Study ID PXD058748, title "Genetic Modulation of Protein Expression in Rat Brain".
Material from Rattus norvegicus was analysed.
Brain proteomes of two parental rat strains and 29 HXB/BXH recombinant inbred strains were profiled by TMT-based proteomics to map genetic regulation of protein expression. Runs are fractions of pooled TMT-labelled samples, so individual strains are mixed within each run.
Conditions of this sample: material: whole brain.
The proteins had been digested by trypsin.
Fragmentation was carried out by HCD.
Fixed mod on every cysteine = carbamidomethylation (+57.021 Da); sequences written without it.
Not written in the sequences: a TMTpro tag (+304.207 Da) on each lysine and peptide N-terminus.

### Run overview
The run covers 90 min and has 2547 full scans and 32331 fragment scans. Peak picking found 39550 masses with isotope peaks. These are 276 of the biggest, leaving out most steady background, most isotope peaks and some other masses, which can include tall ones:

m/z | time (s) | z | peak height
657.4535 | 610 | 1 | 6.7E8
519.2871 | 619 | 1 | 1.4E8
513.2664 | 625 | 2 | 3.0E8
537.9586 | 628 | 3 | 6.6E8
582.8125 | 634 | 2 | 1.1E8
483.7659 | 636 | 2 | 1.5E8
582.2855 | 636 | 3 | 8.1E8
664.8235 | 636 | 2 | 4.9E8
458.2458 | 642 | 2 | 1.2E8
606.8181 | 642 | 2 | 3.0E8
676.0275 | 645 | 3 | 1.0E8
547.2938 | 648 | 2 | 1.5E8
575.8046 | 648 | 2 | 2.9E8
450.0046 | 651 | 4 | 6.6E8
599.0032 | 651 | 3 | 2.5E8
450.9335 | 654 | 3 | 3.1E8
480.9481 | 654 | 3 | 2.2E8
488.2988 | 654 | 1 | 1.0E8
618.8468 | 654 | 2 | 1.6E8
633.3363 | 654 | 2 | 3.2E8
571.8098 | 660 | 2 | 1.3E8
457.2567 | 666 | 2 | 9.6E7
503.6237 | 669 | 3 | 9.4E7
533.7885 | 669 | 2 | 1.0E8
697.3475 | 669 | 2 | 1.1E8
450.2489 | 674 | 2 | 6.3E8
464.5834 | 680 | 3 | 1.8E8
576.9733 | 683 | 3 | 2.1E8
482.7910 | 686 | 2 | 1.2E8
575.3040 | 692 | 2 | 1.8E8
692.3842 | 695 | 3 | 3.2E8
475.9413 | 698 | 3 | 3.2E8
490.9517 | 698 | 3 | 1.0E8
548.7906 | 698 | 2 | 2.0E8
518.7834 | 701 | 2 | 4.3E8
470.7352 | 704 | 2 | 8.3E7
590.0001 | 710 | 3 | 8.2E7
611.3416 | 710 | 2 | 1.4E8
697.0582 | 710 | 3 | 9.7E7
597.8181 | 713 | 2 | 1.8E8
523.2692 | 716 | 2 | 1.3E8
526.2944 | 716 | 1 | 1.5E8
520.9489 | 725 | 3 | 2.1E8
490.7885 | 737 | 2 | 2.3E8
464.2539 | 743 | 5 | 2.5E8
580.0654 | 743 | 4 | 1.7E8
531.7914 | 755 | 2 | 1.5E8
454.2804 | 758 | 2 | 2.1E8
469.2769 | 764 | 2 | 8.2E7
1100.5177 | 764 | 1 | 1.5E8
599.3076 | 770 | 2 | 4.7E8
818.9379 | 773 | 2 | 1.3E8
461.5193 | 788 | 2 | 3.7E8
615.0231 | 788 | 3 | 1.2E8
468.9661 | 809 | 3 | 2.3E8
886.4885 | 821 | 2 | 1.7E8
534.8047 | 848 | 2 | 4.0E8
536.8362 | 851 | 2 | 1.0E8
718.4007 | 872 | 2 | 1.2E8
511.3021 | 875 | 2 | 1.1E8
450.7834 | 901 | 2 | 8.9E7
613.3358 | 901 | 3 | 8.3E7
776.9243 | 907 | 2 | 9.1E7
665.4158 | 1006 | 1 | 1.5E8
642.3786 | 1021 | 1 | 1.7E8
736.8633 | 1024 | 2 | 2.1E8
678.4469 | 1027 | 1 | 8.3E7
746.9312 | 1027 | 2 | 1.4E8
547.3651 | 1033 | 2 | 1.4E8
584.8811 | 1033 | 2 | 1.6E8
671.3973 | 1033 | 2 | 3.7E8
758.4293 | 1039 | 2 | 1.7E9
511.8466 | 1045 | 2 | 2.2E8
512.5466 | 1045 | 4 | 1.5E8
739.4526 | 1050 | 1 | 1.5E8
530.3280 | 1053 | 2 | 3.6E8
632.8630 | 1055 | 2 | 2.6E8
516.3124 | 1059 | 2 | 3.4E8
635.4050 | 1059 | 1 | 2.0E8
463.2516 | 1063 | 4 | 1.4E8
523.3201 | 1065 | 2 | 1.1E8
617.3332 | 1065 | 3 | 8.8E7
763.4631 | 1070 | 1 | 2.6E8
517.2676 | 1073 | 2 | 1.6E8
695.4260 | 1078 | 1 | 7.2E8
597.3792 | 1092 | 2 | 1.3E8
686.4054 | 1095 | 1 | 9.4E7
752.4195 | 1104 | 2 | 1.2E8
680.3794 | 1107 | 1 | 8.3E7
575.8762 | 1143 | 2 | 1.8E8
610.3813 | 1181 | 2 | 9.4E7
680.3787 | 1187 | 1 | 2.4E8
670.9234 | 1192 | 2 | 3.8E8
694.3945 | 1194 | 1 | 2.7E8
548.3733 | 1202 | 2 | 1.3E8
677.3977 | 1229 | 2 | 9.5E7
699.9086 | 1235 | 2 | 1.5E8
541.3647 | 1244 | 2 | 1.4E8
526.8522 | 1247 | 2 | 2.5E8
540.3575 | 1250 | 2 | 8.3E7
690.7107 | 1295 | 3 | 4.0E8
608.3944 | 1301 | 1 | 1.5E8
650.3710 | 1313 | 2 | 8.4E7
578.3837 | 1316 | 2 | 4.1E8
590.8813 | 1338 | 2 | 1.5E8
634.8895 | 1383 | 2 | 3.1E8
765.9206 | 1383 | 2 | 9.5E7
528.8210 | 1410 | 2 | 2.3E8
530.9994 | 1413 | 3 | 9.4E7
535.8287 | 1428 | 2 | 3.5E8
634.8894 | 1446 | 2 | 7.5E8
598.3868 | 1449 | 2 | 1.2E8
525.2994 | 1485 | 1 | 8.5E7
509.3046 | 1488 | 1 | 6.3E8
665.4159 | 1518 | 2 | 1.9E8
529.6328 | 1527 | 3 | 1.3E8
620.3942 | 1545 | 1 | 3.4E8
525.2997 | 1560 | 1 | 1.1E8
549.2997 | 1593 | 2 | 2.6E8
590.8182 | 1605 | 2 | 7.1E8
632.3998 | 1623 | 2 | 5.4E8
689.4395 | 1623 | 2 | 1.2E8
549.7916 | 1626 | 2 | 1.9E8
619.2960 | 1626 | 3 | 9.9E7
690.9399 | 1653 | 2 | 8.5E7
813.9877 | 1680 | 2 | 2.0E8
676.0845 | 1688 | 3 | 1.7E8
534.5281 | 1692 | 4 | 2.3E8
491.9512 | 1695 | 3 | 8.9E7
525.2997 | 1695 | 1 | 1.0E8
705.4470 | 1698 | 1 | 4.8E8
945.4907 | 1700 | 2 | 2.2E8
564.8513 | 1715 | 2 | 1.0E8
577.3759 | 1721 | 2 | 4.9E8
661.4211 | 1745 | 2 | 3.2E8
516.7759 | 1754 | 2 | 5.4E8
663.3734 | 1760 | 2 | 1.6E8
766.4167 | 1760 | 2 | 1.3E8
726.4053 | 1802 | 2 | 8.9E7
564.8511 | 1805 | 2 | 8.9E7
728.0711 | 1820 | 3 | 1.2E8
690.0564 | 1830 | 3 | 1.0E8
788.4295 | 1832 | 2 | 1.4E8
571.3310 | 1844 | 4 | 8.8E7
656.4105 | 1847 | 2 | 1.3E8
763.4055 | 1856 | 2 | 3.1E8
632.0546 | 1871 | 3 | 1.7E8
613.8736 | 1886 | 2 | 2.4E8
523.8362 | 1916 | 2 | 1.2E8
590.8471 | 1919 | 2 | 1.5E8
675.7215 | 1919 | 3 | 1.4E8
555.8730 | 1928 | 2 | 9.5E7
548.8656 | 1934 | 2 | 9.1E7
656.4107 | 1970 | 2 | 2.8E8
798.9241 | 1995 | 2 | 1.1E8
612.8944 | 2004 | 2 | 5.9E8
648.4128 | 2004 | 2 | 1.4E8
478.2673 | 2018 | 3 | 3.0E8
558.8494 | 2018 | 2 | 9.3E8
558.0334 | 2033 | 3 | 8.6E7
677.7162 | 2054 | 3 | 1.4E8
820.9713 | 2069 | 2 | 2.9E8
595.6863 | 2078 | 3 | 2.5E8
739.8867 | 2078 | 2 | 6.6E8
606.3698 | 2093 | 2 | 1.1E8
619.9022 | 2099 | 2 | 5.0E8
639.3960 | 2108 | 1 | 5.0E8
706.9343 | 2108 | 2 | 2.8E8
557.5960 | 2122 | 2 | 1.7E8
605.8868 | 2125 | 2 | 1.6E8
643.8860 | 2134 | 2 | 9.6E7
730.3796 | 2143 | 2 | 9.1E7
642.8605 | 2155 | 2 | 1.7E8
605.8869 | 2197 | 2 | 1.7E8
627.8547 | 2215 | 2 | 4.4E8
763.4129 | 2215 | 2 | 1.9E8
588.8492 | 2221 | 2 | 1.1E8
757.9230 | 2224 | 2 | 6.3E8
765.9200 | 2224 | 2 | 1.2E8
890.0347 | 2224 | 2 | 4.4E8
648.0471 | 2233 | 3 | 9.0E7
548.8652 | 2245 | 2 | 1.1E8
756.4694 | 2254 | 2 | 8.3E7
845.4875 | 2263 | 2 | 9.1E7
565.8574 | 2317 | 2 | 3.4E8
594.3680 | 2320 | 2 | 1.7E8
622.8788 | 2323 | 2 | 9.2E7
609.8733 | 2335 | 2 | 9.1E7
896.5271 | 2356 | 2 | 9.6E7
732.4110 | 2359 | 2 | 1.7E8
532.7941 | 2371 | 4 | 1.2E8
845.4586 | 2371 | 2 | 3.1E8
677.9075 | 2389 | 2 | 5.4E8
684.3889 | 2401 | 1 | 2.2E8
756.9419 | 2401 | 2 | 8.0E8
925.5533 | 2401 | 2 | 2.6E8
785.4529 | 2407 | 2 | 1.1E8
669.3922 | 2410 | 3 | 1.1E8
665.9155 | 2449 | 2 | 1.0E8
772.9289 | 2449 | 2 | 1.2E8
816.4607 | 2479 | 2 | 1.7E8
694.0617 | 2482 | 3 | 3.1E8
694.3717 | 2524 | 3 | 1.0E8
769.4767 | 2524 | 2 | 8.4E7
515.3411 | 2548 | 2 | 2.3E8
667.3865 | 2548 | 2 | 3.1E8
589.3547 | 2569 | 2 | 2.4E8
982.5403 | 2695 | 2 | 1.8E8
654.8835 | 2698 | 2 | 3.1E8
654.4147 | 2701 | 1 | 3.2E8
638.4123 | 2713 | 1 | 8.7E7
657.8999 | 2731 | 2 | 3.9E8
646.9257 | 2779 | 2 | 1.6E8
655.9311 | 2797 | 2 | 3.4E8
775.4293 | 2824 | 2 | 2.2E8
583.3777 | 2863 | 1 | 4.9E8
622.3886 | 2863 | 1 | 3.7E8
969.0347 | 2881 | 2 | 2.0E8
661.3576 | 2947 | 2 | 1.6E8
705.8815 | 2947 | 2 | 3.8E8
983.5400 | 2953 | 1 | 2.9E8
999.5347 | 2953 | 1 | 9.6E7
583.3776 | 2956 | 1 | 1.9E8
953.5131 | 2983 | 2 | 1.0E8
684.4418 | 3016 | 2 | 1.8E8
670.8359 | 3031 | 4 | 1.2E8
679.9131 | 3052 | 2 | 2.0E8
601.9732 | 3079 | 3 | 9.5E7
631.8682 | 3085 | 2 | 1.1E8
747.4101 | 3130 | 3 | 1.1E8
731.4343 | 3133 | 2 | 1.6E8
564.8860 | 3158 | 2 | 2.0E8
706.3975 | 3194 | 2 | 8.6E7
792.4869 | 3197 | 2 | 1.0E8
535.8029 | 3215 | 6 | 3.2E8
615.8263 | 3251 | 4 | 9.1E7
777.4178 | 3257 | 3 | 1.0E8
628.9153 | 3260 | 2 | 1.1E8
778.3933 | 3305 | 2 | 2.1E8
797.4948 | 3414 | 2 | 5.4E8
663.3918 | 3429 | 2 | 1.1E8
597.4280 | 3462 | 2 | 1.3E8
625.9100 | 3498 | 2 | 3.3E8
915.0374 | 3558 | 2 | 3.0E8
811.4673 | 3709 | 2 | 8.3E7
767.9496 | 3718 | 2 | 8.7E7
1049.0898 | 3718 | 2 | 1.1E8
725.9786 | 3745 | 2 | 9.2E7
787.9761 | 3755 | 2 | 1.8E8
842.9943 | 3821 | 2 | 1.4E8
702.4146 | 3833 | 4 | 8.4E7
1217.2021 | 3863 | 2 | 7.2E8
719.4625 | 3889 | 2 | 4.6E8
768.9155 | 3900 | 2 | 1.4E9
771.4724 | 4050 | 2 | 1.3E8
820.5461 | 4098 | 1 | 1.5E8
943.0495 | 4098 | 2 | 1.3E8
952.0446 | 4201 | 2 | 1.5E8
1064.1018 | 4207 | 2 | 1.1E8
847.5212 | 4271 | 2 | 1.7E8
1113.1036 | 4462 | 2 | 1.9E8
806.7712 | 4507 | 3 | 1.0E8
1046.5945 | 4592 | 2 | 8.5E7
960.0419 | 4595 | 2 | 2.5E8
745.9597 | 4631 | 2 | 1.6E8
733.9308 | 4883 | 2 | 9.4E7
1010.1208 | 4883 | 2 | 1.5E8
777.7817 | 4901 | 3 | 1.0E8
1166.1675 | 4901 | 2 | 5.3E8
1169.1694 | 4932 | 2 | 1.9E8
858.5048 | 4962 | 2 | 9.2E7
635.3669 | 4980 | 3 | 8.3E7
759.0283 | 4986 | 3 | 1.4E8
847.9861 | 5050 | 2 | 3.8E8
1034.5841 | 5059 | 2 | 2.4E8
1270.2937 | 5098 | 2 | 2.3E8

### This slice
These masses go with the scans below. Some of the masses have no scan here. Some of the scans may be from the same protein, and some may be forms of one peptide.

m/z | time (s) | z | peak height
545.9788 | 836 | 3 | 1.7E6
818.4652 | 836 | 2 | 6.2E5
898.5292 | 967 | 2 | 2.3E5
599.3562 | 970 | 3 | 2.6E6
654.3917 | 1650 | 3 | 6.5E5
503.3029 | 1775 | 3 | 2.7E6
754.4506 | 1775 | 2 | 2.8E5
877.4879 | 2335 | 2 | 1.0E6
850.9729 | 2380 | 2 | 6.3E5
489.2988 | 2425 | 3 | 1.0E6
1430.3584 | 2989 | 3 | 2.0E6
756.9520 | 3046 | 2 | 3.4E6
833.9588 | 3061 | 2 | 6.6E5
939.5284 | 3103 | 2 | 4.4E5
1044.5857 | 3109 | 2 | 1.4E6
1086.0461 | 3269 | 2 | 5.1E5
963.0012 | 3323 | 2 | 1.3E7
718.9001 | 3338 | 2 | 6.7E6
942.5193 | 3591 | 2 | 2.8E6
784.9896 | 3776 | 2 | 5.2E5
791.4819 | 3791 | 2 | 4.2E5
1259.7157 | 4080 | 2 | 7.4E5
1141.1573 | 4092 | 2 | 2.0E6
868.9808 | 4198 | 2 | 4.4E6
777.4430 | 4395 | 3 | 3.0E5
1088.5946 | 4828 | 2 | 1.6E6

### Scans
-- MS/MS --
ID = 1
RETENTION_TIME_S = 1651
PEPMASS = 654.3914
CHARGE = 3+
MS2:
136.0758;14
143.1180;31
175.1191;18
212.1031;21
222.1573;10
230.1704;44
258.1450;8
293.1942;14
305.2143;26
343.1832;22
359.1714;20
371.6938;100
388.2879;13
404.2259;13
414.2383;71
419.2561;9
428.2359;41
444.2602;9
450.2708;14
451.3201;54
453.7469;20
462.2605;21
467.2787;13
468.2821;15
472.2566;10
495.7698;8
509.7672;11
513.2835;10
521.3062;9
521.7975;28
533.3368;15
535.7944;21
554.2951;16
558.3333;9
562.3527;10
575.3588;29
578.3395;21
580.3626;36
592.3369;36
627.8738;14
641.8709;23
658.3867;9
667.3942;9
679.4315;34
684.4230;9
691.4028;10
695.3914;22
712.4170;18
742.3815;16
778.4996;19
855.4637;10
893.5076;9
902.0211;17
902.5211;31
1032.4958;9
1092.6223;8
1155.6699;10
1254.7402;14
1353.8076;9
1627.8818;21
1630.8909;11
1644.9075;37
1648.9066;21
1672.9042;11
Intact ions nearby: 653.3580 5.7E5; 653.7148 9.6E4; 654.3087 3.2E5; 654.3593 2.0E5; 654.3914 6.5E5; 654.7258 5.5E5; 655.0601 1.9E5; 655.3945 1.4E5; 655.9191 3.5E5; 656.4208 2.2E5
Peaks accounted for: 451.32 y1; 580.36 y2; 679.43 y3; 778.50 y4; 419.26 b1; 575.36 b2; 712.42 b3; 462.26 b5++; 535.79 b6++; 592.34 b7++; 641.87 b8++; 691.40 b9++; 562.35 y2-H2O; 558.33 b2-NH3; 695.39 b3-NH3; 453.75 b5-NH3++; 684.42 a3; 359.17 int PNF; 472.26 int PNFL; 305.21 cleaved tag
Peptide call: NRHPNFLVVEK (prob. 0.99)

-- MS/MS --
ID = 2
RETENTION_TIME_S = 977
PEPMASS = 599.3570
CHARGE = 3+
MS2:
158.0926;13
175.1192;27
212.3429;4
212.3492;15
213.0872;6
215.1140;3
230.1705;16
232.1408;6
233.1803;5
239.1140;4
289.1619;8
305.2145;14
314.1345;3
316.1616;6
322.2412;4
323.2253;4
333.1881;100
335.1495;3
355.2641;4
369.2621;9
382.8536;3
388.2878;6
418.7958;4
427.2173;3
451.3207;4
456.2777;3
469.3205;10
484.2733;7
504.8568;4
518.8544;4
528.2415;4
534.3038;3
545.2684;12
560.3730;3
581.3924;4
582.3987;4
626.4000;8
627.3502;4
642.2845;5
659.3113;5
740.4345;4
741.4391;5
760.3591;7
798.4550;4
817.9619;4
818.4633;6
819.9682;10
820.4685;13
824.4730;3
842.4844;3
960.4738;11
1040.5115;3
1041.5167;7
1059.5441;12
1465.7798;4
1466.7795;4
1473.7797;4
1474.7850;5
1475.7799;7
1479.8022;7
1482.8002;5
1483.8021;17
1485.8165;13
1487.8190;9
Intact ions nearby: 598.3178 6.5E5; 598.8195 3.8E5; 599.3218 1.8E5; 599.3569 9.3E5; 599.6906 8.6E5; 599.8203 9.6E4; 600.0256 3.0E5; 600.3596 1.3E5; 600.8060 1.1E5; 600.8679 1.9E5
Peaks accounted for: 175.12 y1; 232.14 y2; 333.19 y3; 545.27 y5; 659.31 y6; 760.36 y7; 960.47 y9; 1059.54 y10; 369.26 b1++; 418.80 b2++; 469.32 b3++; 518.85 b4++; 626.40 b6++; 158.09 y1-NH3; 215.11 y2-NH3; 316.16 y3-NH3; 528.24 y5-NH3; 642.28 y6-NH3; 560.37 b5-H2O++; 213.09 int PD; 314.13 int PDT; 305.21 cleaved tag
Peptide call: KVTVTNPDTGR (prob. 0.99)

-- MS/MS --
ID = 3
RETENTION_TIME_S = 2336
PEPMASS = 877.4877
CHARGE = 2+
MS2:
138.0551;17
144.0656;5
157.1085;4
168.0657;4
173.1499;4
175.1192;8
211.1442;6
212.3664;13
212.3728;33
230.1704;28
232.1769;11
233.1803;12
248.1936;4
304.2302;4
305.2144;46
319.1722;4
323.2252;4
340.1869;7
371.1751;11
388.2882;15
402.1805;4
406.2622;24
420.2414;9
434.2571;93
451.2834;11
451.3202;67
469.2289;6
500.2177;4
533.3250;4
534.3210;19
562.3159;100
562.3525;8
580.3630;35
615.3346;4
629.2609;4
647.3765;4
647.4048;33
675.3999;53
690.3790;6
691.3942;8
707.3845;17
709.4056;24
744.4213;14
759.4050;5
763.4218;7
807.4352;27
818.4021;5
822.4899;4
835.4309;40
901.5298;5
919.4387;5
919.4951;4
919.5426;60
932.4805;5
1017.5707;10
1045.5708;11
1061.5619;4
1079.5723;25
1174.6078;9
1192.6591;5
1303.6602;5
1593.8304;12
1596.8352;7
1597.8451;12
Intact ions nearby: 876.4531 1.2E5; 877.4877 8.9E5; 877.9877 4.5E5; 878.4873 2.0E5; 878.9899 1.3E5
Peaks accounted for: 451.32 y1; 580.36 y2; 709.41 y3; 822.49 y4; 919.54 y5; 1079.57 y6; 1192.66 y7; 434.26 b1; 562.32 b2; 675.40 b3; 835.43 b4; 932.48 b5; 1045.57 b6; 1174.61 b7; 1303.66 b8; 562.35 y2-H2O; 691.39 y3-H2O; 901.53 y5-H2O; 1061.56 y6-H2O; 818.40 b4-NH3; 406.26 a1; 534.32 a2; 647.40 a3; 807.44 a4; 1017.57 a6; 211.14 int PL; 340.19 int PLE; 371.18 int ICP; 402.18 int QIC; 469.23 int PLEE; 500.22 int CPLE; 305.21 cleaved tag
Peptide call: EQICPLEEK (prob. 0.99)

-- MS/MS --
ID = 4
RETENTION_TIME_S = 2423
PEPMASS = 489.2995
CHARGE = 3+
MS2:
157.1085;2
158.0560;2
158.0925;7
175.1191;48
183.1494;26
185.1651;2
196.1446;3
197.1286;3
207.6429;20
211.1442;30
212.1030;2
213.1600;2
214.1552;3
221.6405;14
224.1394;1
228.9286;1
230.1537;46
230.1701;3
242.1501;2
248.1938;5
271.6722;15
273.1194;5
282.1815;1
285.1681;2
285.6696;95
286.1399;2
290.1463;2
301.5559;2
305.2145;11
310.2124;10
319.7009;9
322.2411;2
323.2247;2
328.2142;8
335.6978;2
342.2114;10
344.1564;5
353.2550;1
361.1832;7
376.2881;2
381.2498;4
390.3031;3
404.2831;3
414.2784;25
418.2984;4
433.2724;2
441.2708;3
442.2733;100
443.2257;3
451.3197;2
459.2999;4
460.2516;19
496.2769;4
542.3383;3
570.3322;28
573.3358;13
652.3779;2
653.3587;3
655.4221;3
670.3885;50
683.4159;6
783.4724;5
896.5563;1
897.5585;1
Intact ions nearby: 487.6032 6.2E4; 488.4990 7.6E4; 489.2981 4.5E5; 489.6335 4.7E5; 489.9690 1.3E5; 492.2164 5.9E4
Peaks accounted for: 175.12 y1; 290.15 y2; 361.18 y3; 460.25 y4; 573.34 y5; 670.39 y6; 335.70 y6++; 783.47 y7; 896.56 y8; 442.27 b1; 221.64 b1++; 570.33 b2; 285.67 b2++; 683.42 b3; 342.21 b3++; 157.11 y1-H2O; 158.09 y1-NH3; 273.12 y2-NH3; 344.16 y3-NH3; 443.23 y4-NH3; 652.38 y6-H2O; 653.36 y6-NH3; 414.28 a1; 542.34 a2; 655.42 a3; 183.15 int LP-CO; 185.17 int LV-CO; 211.14 int LP; 213.16 int LV; 214.16 int QL-CO; 242.15 int QL; 286.14 int VAD; 310.21 int PLV; 381.25 int PLVA; 496.28 int PLVAD; 305.21 cleaved tag; 897.56 y8 13C
Peptide call: HQLLPLVADR (prob. 0.99)

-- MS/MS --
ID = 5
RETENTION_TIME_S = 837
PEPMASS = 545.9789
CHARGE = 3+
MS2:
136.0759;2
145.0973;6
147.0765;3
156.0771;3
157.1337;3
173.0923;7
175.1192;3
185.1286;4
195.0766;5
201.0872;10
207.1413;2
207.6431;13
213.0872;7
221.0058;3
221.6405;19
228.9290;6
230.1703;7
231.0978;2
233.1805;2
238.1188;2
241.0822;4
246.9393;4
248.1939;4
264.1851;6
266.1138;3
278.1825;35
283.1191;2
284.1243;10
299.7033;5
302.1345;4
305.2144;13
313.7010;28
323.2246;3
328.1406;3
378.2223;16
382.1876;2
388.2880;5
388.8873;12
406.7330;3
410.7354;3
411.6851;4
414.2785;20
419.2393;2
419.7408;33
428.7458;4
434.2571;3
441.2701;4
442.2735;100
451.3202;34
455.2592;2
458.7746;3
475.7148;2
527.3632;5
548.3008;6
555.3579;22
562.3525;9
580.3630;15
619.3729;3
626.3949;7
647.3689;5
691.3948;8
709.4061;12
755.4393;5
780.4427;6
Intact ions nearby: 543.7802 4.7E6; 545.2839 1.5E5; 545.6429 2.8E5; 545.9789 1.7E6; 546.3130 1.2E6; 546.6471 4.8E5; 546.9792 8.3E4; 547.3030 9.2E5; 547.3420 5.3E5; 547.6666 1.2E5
Peaks accounted for: 451.32 y1; 580.36 y2; 709.41 y3; 780.44 y4; 442.27 b1; 221.64 b1++; 555.36 b2; 278.18 b2++; 626.39 b3; 313.70 b3++; 755.44 b4; 378.22 b4++; 428.75 b5++; 562.35 y2-H2O; 691.39 y3-H2O; 419.74 b5-H2O++; 455.26 b6-H2O++; 414.28 a1; 527.36 a2; 145.10 int TA-CO; 157.13 int LA-CO; 173.09 int TA; 185.13 int LA; 201.09 int AE; 213.09 int ET-H2O; 231.10 int ET; 284.12 int AET-H2O; 302.13 int AET; 305.21 cleaved tag
Peptide call: HLAETAEEK (prob. 0.99)

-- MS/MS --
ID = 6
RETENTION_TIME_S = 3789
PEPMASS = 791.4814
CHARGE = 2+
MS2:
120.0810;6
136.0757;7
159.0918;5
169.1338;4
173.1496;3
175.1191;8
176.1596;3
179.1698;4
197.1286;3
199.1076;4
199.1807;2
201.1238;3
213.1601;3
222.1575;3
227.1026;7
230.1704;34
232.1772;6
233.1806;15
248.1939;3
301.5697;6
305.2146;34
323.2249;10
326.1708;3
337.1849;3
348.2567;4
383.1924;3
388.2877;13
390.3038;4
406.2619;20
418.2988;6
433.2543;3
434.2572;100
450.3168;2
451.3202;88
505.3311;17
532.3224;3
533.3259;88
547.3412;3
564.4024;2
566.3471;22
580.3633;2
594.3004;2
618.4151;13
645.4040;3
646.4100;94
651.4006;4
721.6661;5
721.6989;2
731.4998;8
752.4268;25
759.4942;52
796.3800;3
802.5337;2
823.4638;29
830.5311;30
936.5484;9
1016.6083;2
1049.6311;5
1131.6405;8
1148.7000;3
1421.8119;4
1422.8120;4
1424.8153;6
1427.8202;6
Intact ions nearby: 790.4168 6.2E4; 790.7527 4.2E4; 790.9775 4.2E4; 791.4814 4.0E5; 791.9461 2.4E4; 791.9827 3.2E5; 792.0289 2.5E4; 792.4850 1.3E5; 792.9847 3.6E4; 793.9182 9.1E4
Peaks accounted for: 451.32 y1; 566.35 y2; 752.43 y3; 823.46 y4; 936.55 y5; 1049.63 y6; 1148.70 y7; 434.26 b1; 533.33 b2; 646.41 b3; 759.49 b4; 830.53 b5; 1016.61 b6; 1131.64 b7; 406.26 a1; 505.33 a2; 618.42 a3; 731.50 a4; 802.53 a5; 213.16 int VL; 159.09 immonium W; 305.21 cleaved tag
Peptide call: EVLIAWDK (prob. 0.99)

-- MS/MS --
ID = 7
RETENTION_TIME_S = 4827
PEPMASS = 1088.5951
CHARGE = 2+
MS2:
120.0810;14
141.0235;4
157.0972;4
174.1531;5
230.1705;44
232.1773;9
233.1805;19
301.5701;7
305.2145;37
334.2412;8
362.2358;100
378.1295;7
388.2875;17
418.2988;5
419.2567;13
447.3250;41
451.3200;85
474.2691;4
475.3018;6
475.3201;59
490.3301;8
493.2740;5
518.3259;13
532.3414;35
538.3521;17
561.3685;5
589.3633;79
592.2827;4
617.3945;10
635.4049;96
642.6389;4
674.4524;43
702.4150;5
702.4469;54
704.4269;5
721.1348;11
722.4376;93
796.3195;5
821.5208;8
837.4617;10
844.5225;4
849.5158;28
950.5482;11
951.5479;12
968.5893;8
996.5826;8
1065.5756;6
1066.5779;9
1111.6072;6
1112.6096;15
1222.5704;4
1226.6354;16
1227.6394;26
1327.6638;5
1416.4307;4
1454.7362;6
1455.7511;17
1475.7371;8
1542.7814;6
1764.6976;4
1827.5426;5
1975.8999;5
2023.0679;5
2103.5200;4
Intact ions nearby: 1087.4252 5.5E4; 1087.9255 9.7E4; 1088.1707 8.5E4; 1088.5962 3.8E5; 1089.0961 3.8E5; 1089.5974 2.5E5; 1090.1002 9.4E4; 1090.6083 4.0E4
Peaks accounted for: 451.32 y1; 538.35 y2; 635.40 y3; 722.44 y4; 837.46 y5; 950.55 y6; 1065.58 y7; 1327.66 y9; 362.24 b1; 475.32 b2; 532.34 b3; 589.36 b4; 702.45 b5; 849.52 b6; 996.58 b7; 1111.61 b8; 1226.64 b9; 1454.74 b11; 617.39 y3-H2O; 704.43 y4-H2O; 334.24 a1; 447.33 a2; 561.37 a4; 674.45 a5; 821.52 a6; 968.59 a7; 378.13 int FDD; 120.08 immonium F; 305.21 cleaved tag; 951.55 y6 13C
Peptide call: GIGGIFFDDLDSPSK (prob. 0.99)

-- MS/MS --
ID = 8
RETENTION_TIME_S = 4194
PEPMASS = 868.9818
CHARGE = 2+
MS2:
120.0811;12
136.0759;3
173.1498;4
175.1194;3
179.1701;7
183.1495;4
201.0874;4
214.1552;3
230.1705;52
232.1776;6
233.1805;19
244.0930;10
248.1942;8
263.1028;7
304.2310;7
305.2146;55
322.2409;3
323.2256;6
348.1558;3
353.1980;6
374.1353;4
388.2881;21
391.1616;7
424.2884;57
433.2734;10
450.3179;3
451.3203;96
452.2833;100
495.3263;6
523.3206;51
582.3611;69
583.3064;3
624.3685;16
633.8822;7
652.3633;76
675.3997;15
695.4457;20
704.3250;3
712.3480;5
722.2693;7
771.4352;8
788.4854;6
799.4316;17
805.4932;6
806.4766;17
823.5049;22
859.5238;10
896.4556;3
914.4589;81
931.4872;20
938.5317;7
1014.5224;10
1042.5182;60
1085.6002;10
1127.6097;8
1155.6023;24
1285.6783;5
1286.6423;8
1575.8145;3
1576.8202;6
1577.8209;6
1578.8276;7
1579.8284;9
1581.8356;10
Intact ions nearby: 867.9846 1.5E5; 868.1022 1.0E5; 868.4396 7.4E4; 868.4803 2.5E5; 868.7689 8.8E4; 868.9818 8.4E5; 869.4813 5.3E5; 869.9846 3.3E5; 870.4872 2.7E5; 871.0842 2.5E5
Peaks accounted for: 451.32 y1; 582.36 y2; 695.45 y3; 823.50 y4; 938.53 y5; 1085.60 y6; 1285.68 y8; 452.28 b1; 523.32 b2; 652.36 b3; 799.43 b4; 914.46 b5; 1042.52 b6; 1155.60 b7; 1286.64 b8; 805.49 y4-H2O; 806.48 y4-NH3; 896.46 b5-H2O; 424.29 a1; 495.33 a2; 624.37 a3; 771.44 a4; 1014.52 a6; 1127.61 a7; 201.09 int AE; 244.09 int DQ; 263.10 int FD; 348.16 int AEF; 391.16 int FDQ; 120.08 immonium F; 305.21 cleaved tag
Peptide call: FAEFDQIMK (prob. 0.99)

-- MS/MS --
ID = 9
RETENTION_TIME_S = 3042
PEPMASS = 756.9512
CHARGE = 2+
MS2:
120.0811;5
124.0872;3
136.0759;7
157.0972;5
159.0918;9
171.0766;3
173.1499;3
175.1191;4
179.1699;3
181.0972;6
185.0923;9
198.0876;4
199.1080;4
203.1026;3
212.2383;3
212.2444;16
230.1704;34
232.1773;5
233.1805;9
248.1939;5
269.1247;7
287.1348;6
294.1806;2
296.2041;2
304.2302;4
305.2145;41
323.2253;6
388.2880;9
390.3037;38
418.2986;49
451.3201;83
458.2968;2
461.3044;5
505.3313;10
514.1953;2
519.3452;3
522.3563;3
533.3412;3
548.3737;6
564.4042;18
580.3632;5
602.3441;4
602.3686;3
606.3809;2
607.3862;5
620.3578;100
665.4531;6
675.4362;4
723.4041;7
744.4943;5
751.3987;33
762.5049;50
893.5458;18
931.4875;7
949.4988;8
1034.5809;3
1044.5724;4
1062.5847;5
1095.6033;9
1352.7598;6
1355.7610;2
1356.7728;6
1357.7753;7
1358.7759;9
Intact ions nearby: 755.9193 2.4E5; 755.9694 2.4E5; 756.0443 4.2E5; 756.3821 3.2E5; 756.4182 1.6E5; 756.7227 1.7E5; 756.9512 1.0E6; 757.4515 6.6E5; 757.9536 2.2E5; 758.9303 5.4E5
Peaks accounted for: 451.32 y1; 564.40 y2; 665.45 y3; 762.50 y4; 893.55 y5; 1095.60 y7; 418.30 b1; 505.33 b2; 620.36 b3; 751.40 b4; 949.50 b6; 1062.58 b7; 744.49 y4-H2O; 602.34 b3-H2O; 931.49 b6-H2O; 1044.57 b7-H2O; 390.30 a1; 723.40 a4; 181.10 int PT-H2O; 199.11 int PT; 305.21 cleaved tag
Peptide call: ISDMPTIK (prob. 0.99)

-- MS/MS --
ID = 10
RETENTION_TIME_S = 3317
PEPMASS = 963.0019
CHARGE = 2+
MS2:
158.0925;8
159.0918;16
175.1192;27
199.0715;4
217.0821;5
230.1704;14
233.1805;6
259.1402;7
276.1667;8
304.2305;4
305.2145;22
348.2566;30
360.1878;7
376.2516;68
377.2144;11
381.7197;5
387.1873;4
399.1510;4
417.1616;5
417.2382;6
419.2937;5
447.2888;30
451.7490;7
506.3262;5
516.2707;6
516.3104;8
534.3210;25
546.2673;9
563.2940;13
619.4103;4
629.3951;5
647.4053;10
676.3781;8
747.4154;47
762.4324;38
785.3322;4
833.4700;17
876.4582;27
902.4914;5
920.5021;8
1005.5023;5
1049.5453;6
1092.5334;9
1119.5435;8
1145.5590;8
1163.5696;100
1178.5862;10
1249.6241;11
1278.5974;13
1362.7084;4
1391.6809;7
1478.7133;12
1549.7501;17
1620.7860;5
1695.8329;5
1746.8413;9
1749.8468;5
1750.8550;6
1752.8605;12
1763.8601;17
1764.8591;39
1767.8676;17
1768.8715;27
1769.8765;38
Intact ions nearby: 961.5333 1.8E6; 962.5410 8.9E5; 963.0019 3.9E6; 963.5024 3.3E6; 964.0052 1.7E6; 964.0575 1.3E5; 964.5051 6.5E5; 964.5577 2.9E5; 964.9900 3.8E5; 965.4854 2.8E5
Peaks accounted for: 175.12 y1; 276.17 y2; 377.21 y3; 563.29 y4; 676.38 y5; 747.42 y6; 876.46 y7; 1005.50 y8; 1092.53 y9; 1163.57 y10; 1278.60 y11; 1391.68 y12; 1478.71 y13; 1549.75 y14; 376.25 b1; 447.29 b2; 534.32 b3; 647.41 b4; 762.43 b5; 833.47 b6; 920.50 b7; 1049.55 b8; 1178.59 b9; 1249.62 b10; 1362.71 b11; 158.09 y1-NH3; 259.14 y2-NH3; 360.19 y3-NH3; 546.27 y4-NH3; 1145.56 y10-H2O; 516.31 b3-H2O; 629.40 b4-H2O; 902.49 b7-H2O; 348.26 a1; 419.29 a2; 506.33 a3; 619.41 a4; 199.07 int SE-H2O; 217.08 int SE; 387.19 int ASLD; 417.16 int ASEE; 159.09 immonium W; 305.21 cleaved tag
Peptide call: AASLDASEEALWTTR (prob. 0.99)

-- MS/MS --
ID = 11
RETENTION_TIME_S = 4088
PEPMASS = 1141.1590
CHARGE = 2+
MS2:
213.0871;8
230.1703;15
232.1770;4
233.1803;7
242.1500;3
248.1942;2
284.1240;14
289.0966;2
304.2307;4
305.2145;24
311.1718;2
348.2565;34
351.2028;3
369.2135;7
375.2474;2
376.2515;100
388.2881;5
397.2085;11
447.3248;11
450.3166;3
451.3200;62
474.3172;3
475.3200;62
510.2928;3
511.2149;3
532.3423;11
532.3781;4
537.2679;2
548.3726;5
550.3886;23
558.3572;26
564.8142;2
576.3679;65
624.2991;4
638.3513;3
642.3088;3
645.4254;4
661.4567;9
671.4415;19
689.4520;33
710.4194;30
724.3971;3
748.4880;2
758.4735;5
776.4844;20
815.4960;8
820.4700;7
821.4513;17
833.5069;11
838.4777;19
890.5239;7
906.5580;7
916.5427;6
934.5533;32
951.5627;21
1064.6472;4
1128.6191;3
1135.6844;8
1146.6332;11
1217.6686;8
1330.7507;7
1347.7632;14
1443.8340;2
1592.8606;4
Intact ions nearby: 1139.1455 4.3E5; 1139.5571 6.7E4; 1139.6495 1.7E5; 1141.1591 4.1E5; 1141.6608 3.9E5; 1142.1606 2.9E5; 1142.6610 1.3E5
Peaks accounted for: 451.32 y1; 550.39 y2; 710.42 y3; 838.48 y4; 951.56 y5; 1064.65 y6; 1135.68 y7; 1347.76 y9; 1592.86 y12; 376.25 b1; 475.32 b2; 576.37 b3; 689.45 b4; 776.48 b5; 833.51 b6; 934.55 b7; 1146.63 b9; 1217.67 b10; 1330.75 b11; 1443.83 b12; 532.38 y2-H2O; 820.47 y4-H2O; 821.45 y4-NH3; 558.36 b3-H2O; 671.44 b4-H2O; 758.47 b5-H2O; 815.50 b6-H2O; 916.54 b7-H2O; 1128.62 b9-H2O; 348.26 a1; 447.32 a2; 548.37 a3; 661.46 a4; 748.49 a5; 906.56 a7; 213.09 int PD; 242.15 int IQ; 284.12 int PDA; 289.10 int QC; 397.21 int PDAI; 510.29 int PDAII; 638.35 int PDAIIQ; 305.21 cleaved tag
Peptide call: AVTISGTPDAIIQCVK (prob. 0.99)

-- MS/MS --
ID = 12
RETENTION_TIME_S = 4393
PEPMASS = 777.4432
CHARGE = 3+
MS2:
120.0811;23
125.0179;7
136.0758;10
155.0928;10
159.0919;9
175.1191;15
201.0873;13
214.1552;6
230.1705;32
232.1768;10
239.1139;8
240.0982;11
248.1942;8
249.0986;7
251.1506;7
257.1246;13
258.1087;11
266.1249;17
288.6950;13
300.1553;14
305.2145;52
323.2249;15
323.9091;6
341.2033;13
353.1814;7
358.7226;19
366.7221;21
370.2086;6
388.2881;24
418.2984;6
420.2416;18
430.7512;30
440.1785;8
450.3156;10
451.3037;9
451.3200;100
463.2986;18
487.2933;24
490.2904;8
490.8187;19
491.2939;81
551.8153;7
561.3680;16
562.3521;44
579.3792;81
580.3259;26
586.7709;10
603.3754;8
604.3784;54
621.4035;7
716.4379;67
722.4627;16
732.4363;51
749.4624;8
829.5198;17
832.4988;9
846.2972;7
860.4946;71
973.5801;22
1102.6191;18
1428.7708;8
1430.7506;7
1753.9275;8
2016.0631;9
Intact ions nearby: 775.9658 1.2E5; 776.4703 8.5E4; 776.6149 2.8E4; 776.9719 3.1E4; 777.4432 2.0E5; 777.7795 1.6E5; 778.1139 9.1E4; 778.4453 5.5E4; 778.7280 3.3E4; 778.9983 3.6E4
Peaks accounted for: 451.32 y1; 579.38 y2; 716.44 y3; 358.72 y3++; 829.52 y4; 491.29 b1; 604.38 b2; 732.44 b3; 860.49 b4; 973.58 b5; 1102.62 b6; 1430.75 b10; 561.37 y2-H2O; 562.35 y2-NH3; 463.30 a1; 832.50 a4; 201.09 int AE; 240.10 int EGA-H2O; 251.15 int LH; 257.12 int QQ; 258.11 int EGA; 266.12 int HQ; 300.16 int IEG; 370.21 int IQQ; 159.09 immonium W; 305.21 cleaved tag
Peptide call: WIQQIEGAEAALHQK (prob. 0.99)

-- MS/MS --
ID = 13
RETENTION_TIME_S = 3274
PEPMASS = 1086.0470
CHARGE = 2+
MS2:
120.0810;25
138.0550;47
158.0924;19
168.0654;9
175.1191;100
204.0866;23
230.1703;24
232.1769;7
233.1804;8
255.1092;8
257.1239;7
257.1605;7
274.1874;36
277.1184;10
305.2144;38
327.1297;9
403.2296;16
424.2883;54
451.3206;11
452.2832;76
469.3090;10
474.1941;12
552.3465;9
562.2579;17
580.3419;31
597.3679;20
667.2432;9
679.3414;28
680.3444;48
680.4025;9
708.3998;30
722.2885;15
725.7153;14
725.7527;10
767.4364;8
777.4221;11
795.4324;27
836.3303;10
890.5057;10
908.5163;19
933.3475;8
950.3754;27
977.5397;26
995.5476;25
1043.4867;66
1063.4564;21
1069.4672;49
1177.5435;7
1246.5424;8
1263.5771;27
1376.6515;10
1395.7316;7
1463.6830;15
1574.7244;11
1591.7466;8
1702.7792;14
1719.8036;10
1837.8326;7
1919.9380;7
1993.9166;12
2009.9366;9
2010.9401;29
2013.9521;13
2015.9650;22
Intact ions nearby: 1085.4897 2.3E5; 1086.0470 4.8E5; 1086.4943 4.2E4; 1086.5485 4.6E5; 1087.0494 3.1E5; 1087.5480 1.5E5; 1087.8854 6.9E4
Peaks accounted for: 175.12 y1; 562.26 y5; 722.29 y6; 836.33 y7; 950.38 y8; 1063.46 y9; 1263.58 y11; 1376.65 y12; 1463.68 y13; 1591.75 y14; 1719.80 y15; 452.28 b1; 580.34 b2; 708.40 b3; 795.43 b4; 908.52 b5; 995.55 b6; 158.09 y1-NH3; 474.19 y4-NH3; 933.35 y8-NH3; 1246.54 y11-NH3; 1574.72 y14-NH3; 1702.78 y15-NH3; 777.42 b4-H2O; 890.51 b5-H2O; 977.54 b6-H2O; 424.29 a1; 552.35 a2; 680.40 a3; 767.44 a4; 257.12 int QQ; 120.08 immonium F; 305.21 cleaved tag
Peptide call: FQQSLSIINNCANSDR (prob. 0.99)

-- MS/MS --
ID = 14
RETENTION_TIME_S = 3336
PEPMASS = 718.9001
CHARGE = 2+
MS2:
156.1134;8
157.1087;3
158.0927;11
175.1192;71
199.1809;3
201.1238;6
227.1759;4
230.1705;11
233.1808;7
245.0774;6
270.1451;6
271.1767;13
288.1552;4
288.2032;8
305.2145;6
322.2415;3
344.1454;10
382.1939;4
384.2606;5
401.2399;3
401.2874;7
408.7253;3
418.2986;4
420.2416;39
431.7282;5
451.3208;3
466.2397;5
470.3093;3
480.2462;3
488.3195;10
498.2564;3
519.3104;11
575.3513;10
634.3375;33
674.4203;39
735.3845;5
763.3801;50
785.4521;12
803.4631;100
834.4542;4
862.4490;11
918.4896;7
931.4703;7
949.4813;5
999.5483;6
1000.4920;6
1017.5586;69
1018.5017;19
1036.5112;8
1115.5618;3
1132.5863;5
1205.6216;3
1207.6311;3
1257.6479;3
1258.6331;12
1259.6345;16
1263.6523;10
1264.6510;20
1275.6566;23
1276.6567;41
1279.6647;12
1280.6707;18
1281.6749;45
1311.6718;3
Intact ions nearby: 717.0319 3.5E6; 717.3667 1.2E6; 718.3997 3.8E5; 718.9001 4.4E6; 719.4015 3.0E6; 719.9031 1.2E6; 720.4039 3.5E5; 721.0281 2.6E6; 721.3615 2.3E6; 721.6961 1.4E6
Peaks accounted for: 175.12 y1; 288.20 y2; 401.29 y3; 488.32 y4; 575.35 y5; 674.42 y6; 803.46 y7; 918.49 y8; 1017.56 y9; 420.24 b1; 519.31 b2; 634.34 b3; 763.38 b4; 862.45 b5; 949.48 b6; 1036.51 b7; 157.11 y1-H2O; 158.09 y1-NH3; 271.18 y2-NH3; 384.26 y3-NH3; 470.31 y4-H2O; 785.45 y7-H2O; 999.55 y9-H2O; 931.47 b6-H2O; 1018.50 b7-H2O; 735.38 a4; 834.45 a5; 199.18 int LL-CO; 201.12 int SL; 227.18 int LL; 245.08 int DE; 270.15 int SSL-H2O; 288.16 int SSL; 344.15 int VDE; 401.24 int SSLL; 305.21 cleaved tag
Peptide call: DVDEVSSLLR (prob. 0.99)

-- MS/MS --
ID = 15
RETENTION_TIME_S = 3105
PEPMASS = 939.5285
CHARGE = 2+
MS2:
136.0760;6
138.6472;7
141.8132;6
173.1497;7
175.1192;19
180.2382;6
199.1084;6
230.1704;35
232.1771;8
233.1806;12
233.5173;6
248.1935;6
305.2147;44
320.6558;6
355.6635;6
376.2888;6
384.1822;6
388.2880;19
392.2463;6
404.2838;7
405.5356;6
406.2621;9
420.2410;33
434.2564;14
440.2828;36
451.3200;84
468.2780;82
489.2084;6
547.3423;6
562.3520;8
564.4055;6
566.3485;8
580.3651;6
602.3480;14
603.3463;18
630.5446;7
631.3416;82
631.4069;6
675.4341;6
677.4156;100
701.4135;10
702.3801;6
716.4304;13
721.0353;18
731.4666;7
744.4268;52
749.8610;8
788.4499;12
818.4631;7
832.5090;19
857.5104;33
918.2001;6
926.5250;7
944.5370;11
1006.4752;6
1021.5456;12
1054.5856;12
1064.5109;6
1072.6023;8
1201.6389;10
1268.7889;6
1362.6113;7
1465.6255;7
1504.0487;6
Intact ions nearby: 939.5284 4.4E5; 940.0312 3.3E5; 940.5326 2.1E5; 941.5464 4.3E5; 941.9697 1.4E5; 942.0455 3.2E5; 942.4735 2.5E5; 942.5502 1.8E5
Peaks accounted for: 451.32 y1; 580.37 y2; 677.42 y3; 1021.55 y6; 468.28 b1; 631.34 b2; 744.43 b3; 857.51 b4; 944.54 b5; 1072.60 b6; 1201.64 b7; 562.35 y2-H2O; 788.45 y4-H2O; 926.53 b5-H2O; 1054.59 b6-H2O; 440.28 a1; 603.35 a2; 716.43 a3; 136.08 immonium Y; 305.21 cleaved tag
Peptide call: YYLLSQEPEK (prob. 0.99)

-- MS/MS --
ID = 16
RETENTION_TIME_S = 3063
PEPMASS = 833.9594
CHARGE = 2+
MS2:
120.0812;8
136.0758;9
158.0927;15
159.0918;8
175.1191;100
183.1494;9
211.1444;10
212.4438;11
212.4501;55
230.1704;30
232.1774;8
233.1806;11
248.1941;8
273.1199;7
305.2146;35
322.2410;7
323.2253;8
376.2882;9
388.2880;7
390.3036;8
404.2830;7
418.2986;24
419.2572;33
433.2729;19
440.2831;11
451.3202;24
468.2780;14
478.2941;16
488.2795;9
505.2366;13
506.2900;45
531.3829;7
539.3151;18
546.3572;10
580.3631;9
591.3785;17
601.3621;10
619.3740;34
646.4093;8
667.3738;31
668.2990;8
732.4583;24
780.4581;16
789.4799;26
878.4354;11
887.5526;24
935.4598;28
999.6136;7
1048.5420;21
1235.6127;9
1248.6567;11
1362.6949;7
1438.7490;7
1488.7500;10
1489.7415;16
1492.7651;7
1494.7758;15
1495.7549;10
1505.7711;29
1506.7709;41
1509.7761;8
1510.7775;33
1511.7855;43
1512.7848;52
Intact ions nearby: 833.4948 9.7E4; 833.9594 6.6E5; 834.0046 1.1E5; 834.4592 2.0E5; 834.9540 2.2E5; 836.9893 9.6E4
Peaks accounted for: 175.12 y1; 505.24 y4; 668.30 y5; 878.44 y7; 935.46 y8; 1048.54 y9; 1248.66 y11; 419.26 b1; 506.29 b2; 619.37 b3; 732.46 b4; 789.48 b5; 999.61 b7; 158.09 y1-NH3; 273.12 y2-NH3; 488.28 b2-H2O; 601.36 b3-H2O; 478.29 a2; 591.38 a3; 136.08 immonium Y; 305.21 cleaved tag
Peptide call: NSILGPLYSQDR (prob. 0.99)

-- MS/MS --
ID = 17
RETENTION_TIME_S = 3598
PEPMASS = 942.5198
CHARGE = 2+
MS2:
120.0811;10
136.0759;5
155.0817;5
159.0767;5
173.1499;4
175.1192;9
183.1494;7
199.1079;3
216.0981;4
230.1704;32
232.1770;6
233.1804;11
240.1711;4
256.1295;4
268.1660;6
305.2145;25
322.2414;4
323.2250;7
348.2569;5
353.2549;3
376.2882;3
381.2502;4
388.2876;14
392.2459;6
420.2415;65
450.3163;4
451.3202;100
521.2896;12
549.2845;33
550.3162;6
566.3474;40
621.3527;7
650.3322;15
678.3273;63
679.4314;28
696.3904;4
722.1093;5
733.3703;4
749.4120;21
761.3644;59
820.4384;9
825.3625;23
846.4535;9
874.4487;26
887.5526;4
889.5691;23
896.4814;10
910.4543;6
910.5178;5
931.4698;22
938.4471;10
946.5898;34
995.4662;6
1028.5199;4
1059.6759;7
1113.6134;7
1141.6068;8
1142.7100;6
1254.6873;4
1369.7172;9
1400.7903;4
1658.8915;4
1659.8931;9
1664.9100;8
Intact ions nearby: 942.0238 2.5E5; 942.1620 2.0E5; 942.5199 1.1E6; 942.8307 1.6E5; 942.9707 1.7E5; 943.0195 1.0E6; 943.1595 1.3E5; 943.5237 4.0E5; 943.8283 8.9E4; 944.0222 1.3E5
Peaks accounted for: 451.32 y1; 566.35 y2; 679.43 y3; 889.57 y5; 946.59 y6; 1059.68 y7; 420.24 b1; 549.28 b2; 678.33 b3; 825.36 b4; 938.45 b5; 995.47 b6; 1142.71 y8-CH4SO; 1400.79 y10-CH4SO; 761.36 b4-CH4SO; 874.45 b5-CH4SO; 931.47 b6-CH4SO; 1028.52 b7-CH4SO; 1141.61 b8-CH4SO; 1254.69 b9-CH4SO; 1369.72 b10-CH4SO; 392.25 a1; 521.29 a2; 650.33 a3; 910.45 a5; 910.52 parent-CH4SO++; 155.08 int GP; 268.17 int IGP; 381.25 int IGPI; 305.21 cleaved tag
Peptide call: DEEM[Oxidation]IGPIIDK (prob. 0.99)

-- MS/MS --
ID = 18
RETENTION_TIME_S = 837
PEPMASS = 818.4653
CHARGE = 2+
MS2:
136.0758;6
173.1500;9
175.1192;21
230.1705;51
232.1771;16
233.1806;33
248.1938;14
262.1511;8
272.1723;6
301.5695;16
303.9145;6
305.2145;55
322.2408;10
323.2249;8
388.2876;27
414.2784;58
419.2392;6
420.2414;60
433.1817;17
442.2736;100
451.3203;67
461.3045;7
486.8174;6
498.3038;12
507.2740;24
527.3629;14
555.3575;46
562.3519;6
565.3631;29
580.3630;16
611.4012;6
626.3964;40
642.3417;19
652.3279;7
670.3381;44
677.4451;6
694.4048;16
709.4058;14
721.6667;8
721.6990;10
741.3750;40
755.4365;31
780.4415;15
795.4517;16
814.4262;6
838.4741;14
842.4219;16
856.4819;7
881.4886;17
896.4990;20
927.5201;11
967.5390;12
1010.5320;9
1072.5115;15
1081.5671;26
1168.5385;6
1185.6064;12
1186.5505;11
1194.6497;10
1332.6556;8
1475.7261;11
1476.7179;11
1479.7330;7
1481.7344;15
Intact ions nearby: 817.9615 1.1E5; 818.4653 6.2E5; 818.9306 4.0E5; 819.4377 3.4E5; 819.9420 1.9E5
Same neutral mass as scan 5, in a different charge state and at about the same time. The peaks in common include scan 5's b1, b2, b3, b4, y1, y2, y3 and y4.
Peaks accounted for: 451.32 y1; 580.36 y2; 709.41 y3; 780.44 y4; 881.49 y5; 1010.53 y6; 1081.57 y7; 1194.65 y8; 442.27 b1; 555.36 b2; 626.40 b3; 755.44 b4; 856.48 b5; 927.52 b6; 1185.61 b8; 562.35 y2-H2O; 838.47 b5-H2O; 414.28 a1; 527.36 a2; 305.21 cleaved tag
Peptide call: HLAETAEEK (prob. 0.99)

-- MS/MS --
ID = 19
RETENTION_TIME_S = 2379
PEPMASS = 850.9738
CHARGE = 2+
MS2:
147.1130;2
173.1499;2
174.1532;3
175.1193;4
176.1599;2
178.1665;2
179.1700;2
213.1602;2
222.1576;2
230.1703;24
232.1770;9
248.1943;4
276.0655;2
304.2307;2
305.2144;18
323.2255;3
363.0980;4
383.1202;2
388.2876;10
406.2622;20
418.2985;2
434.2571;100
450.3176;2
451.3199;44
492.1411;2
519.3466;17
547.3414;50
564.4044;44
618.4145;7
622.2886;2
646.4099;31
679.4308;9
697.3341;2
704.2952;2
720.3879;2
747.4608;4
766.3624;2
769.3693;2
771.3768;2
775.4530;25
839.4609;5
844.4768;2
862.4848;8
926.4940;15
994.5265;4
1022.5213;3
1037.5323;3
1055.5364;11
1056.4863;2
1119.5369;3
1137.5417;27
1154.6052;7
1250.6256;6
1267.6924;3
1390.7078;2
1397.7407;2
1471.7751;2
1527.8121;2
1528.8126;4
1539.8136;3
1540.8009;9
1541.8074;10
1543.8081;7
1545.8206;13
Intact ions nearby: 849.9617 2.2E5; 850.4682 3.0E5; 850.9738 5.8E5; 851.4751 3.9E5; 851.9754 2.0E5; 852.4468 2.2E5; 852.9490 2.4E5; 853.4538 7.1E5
Peaks accounted for: 451.32 y1; 564.40 y2; 679.43 y3; 839.46 y4; 926.49 y5; 1055.54 y6; 1154.61 y7; 1267.69 y8; 434.26 b1; 547.34 b2; 646.41 b3; 775.45 b4; 862.48 b5; 1022.52 b6; 1137.54 b7; 1250.63 b8; 1037.53 y6-H2O; 844.48 b5-H2O; 1119.54 b7-H2O; 406.26 a1; 519.35 a2; 618.41 a3; 747.46 a4; 994.53 a6; 213.16 int IV; 276.07 int CD; 363.10 int SCD; 492.14 int ESCD; 305.21 cleaved tag
Peptide call: EIVESCDLK (prob. 0.99)

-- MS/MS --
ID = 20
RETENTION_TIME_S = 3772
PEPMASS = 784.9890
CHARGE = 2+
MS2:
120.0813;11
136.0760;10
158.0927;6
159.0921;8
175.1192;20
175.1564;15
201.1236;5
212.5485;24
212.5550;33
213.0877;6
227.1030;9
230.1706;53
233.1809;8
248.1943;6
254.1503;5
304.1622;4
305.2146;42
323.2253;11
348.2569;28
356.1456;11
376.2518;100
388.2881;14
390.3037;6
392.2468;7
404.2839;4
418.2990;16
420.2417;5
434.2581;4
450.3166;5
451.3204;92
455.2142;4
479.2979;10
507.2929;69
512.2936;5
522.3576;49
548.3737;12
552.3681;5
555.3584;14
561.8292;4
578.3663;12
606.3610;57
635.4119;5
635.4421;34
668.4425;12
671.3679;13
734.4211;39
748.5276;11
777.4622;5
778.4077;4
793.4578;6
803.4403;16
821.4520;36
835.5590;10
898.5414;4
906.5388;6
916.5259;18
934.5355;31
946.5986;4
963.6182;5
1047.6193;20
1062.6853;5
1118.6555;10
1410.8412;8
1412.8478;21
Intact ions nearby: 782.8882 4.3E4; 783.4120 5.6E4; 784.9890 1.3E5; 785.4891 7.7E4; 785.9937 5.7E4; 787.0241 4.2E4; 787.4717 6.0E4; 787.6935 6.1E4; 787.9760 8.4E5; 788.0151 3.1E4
Peaks accounted for: 451.32 y1; 522.36 y2; 635.44 y3; 748.53 y4; 835.56 y5; 963.62 y6; 1062.69 y7; 376.25 b1; 507.29 b2; 606.36 b3; 734.42 b4; 821.45 b5; 934.54 b6; 1047.62 b7; 1118.66 b8; 946.60 y6-NH3; 803.44 b5-H2O; 916.53 b6-H2O; 348.26 a1; 479.30 a2; 578.37 a3; 793.46 a5; 906.54 a6; 201.12 int SL; 305.21 cleaved tag
Peptide call: AMVQSLLAK (prob. 0.99)

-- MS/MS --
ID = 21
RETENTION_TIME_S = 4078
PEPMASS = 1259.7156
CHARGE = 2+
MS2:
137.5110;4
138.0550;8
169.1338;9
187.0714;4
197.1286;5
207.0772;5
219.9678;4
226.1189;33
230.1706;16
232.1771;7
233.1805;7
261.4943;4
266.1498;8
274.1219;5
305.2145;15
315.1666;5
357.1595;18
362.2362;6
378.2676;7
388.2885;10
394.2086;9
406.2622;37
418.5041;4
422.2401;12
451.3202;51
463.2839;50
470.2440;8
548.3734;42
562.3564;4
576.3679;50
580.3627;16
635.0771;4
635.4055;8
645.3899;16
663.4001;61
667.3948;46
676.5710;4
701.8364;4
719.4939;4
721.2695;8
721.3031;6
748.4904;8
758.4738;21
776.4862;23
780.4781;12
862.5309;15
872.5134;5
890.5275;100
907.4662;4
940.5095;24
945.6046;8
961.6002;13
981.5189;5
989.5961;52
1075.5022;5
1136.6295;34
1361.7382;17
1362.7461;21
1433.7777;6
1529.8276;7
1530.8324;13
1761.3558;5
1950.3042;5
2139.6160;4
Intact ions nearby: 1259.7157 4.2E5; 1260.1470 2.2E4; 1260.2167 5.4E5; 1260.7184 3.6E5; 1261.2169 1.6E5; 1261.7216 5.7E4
Peaks accounted for: 451.32 y1; 580.36 y2; 667.39 y3; 780.48 y4; 940.51 y5; 1136.63 y7; 1361.74 y9; 1529.83 y11; 406.26 b1; 463.28 b2; 576.37 b3; 663.40 b4; 776.49 b5; 890.53 b6; 989.60 b7; 562.36 y2-H2O; 645.39 b4-H2O; 758.47 b5-H2O; 872.51 b6-H2O; 378.27 a1; 548.37 a3; 635.41 a4; 748.49 a5; 862.53 a6; 961.60 a7; 169.13 int VP-CO; 197.13 int VP; 226.12 int PQ; 266.15 int PAP; 274.12 int CI; 315.17 int SLN; 357.16 int PVC; 394.21 int PAPQ; 422.24 int PQPV; 470.24 int PVCI; 305.21 cleaved tag; 1362.75 y9 13C
Peptide call: TGISLNVPAPQPVCISEK (prob. 0.99)

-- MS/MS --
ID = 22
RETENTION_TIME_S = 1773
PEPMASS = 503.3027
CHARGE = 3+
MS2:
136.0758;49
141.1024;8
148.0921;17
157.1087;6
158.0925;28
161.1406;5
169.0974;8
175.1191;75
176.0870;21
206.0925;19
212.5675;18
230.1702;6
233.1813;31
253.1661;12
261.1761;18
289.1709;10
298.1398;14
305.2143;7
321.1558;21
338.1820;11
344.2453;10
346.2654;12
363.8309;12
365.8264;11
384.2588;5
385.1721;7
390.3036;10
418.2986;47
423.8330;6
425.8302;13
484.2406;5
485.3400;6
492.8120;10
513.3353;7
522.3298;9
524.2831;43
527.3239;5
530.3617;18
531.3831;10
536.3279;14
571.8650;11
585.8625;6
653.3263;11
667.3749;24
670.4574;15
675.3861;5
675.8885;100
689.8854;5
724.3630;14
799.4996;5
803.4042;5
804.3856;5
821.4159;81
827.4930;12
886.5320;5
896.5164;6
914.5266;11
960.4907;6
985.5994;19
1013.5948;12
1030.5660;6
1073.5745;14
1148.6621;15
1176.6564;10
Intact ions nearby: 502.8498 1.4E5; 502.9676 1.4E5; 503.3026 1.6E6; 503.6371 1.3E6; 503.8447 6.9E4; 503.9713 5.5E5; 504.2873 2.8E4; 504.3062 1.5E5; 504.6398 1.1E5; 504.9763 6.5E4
Peaks accounted for: 175.12 y1; 338.18 y2; 524.28 y4; 653.33 y5; 724.36 y6; 821.42 y7; 418.30 b1; 531.38 b2; 344.25 b3++; 492.81 b6++; 536.33 b7++; 585.86 b8++; 157.11 y1-H2O; 158.09 y1-NH3; 321.16 y2-NH3; 803.40 y7-H2O; 804.39 y7-NH3; 960.49 y8-NH3; 1073.57 y9-NH3; 670.46 b3-NH3; 384.26 b4-NH3++; 527.32 b7-H2O++; 390.30 a1; 141.10 int PA-CO; 169.10 int PA; 298.14 int PAE; 385.17 int PAES; 484.24 int PAESV; 136.08 immonium Y; 305.21 cleaved tag
Peptide call: LLRPAESVYR (prob. 0.99)

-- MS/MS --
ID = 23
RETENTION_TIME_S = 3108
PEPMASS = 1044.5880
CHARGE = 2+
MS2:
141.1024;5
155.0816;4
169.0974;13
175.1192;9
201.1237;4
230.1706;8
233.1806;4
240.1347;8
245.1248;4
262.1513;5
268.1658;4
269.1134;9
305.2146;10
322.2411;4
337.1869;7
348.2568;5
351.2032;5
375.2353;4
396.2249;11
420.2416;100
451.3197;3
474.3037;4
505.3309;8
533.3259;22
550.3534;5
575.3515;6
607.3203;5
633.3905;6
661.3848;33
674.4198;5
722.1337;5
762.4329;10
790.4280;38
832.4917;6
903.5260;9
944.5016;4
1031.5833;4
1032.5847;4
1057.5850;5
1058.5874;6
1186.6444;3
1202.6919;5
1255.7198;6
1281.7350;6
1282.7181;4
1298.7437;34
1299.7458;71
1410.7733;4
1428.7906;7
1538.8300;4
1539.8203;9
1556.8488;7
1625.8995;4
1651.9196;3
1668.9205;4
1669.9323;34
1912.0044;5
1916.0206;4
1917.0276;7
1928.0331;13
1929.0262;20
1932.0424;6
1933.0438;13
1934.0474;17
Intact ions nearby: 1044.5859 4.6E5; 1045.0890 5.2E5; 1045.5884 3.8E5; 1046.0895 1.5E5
Peaks accounted for: 175.12 y1; 262.15 y2; 375.24 y3; 474.30 y4; 575.35 y5; 674.42 y6; 832.49 y8; 903.53 y9; 1031.58 y10; 1298.74 y13; 1668.92 y16; 420.24 b1; 533.33 b2; 661.38 b3; 790.43 b4; 944.50 b6; 1057.59 b7; 245.12 y2-NH3; 1538.83 y15-NH3; 505.33 a2; 633.39 a3; 762.43 a4; 155.08 int PG; 201.12 int TV; 268.17 int PGL; 396.22 int PGLQ; 305.21 cleaved tag; 1032.58 y10 13C; 1058.59 b7 13C
Peptide call: DIQEPGLQAGTVTVISR (prob. 0.99)

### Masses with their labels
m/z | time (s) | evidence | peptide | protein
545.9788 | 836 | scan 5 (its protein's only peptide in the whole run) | HLAETAEEK | Nav1 (rests on one peptide)
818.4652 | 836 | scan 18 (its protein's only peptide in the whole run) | HLAETAEEK | Nav1 (rests on one peptide)
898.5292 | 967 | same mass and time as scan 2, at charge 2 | KVTVTNPDTGR | Cntn1
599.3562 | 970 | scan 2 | KVTVTNPDTGR | Cntn1
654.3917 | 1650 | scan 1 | NRHPNFLVVEK | Atp6v1f
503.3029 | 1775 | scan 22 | LLRPAESVYR | Omp
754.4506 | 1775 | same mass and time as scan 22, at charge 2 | LLRPAESVYR | Omp
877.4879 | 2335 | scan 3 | EQICPLEEK | Dock9
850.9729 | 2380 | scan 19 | EIVESCDLK | Sec31a
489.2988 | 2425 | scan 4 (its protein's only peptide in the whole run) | HQLLPLVADR | Mib2 (rests on one peptide)
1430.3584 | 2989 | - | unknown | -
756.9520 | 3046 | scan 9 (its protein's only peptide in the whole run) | ISDMPTIK | Gsta6 (rests on one peptide)
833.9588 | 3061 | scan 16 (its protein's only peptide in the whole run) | NSILGPLYSQDR | Setd3 (rests on one peptide)
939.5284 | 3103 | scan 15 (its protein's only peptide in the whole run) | YYLLSQEPEK | Wdr17 (rests on one peptide)
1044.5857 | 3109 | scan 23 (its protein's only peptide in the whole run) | DIQEPGLQAGTVTVISR | Nectin2 (rests on one peptide)
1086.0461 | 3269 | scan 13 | FQQSLSIINNCANSDR | Dock9
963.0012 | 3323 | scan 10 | AASLDASEEALWTTR | Acsbg1
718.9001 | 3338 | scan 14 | DVDEVSSLLR | Cct8
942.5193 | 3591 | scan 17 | DEEM[Oxidation]IGPIIDK | Ola1
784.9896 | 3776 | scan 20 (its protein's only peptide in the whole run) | AMVQSLLAK | Adprs (rests on one peptide)
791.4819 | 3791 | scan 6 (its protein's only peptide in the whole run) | EVLIAWDK | Tbc1d4 (rests on one peptide)
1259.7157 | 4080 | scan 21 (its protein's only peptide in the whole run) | TGISLNVPAPQPVCISEK | Ralgapa1 (rests on one peptide)
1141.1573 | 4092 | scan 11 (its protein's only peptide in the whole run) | AVTISGTPDAIIQCVK | Pcbp3 (rests on one peptide)
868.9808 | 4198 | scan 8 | FAEFDQIMK | Myo6
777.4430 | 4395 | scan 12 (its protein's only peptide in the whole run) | WIQQIEGAEAALHQK | Jakmip2 (rests on one peptide)
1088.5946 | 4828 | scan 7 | GIGGIFFDDLDSPSK | Cpox

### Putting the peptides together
- Scans 3 and 13: 2 peptides of Dedicator of cytokinesis 9 (Dock9, F1LSM8). These scans cover residues 1563-1578 and 2075-2083 of its 2116 residues.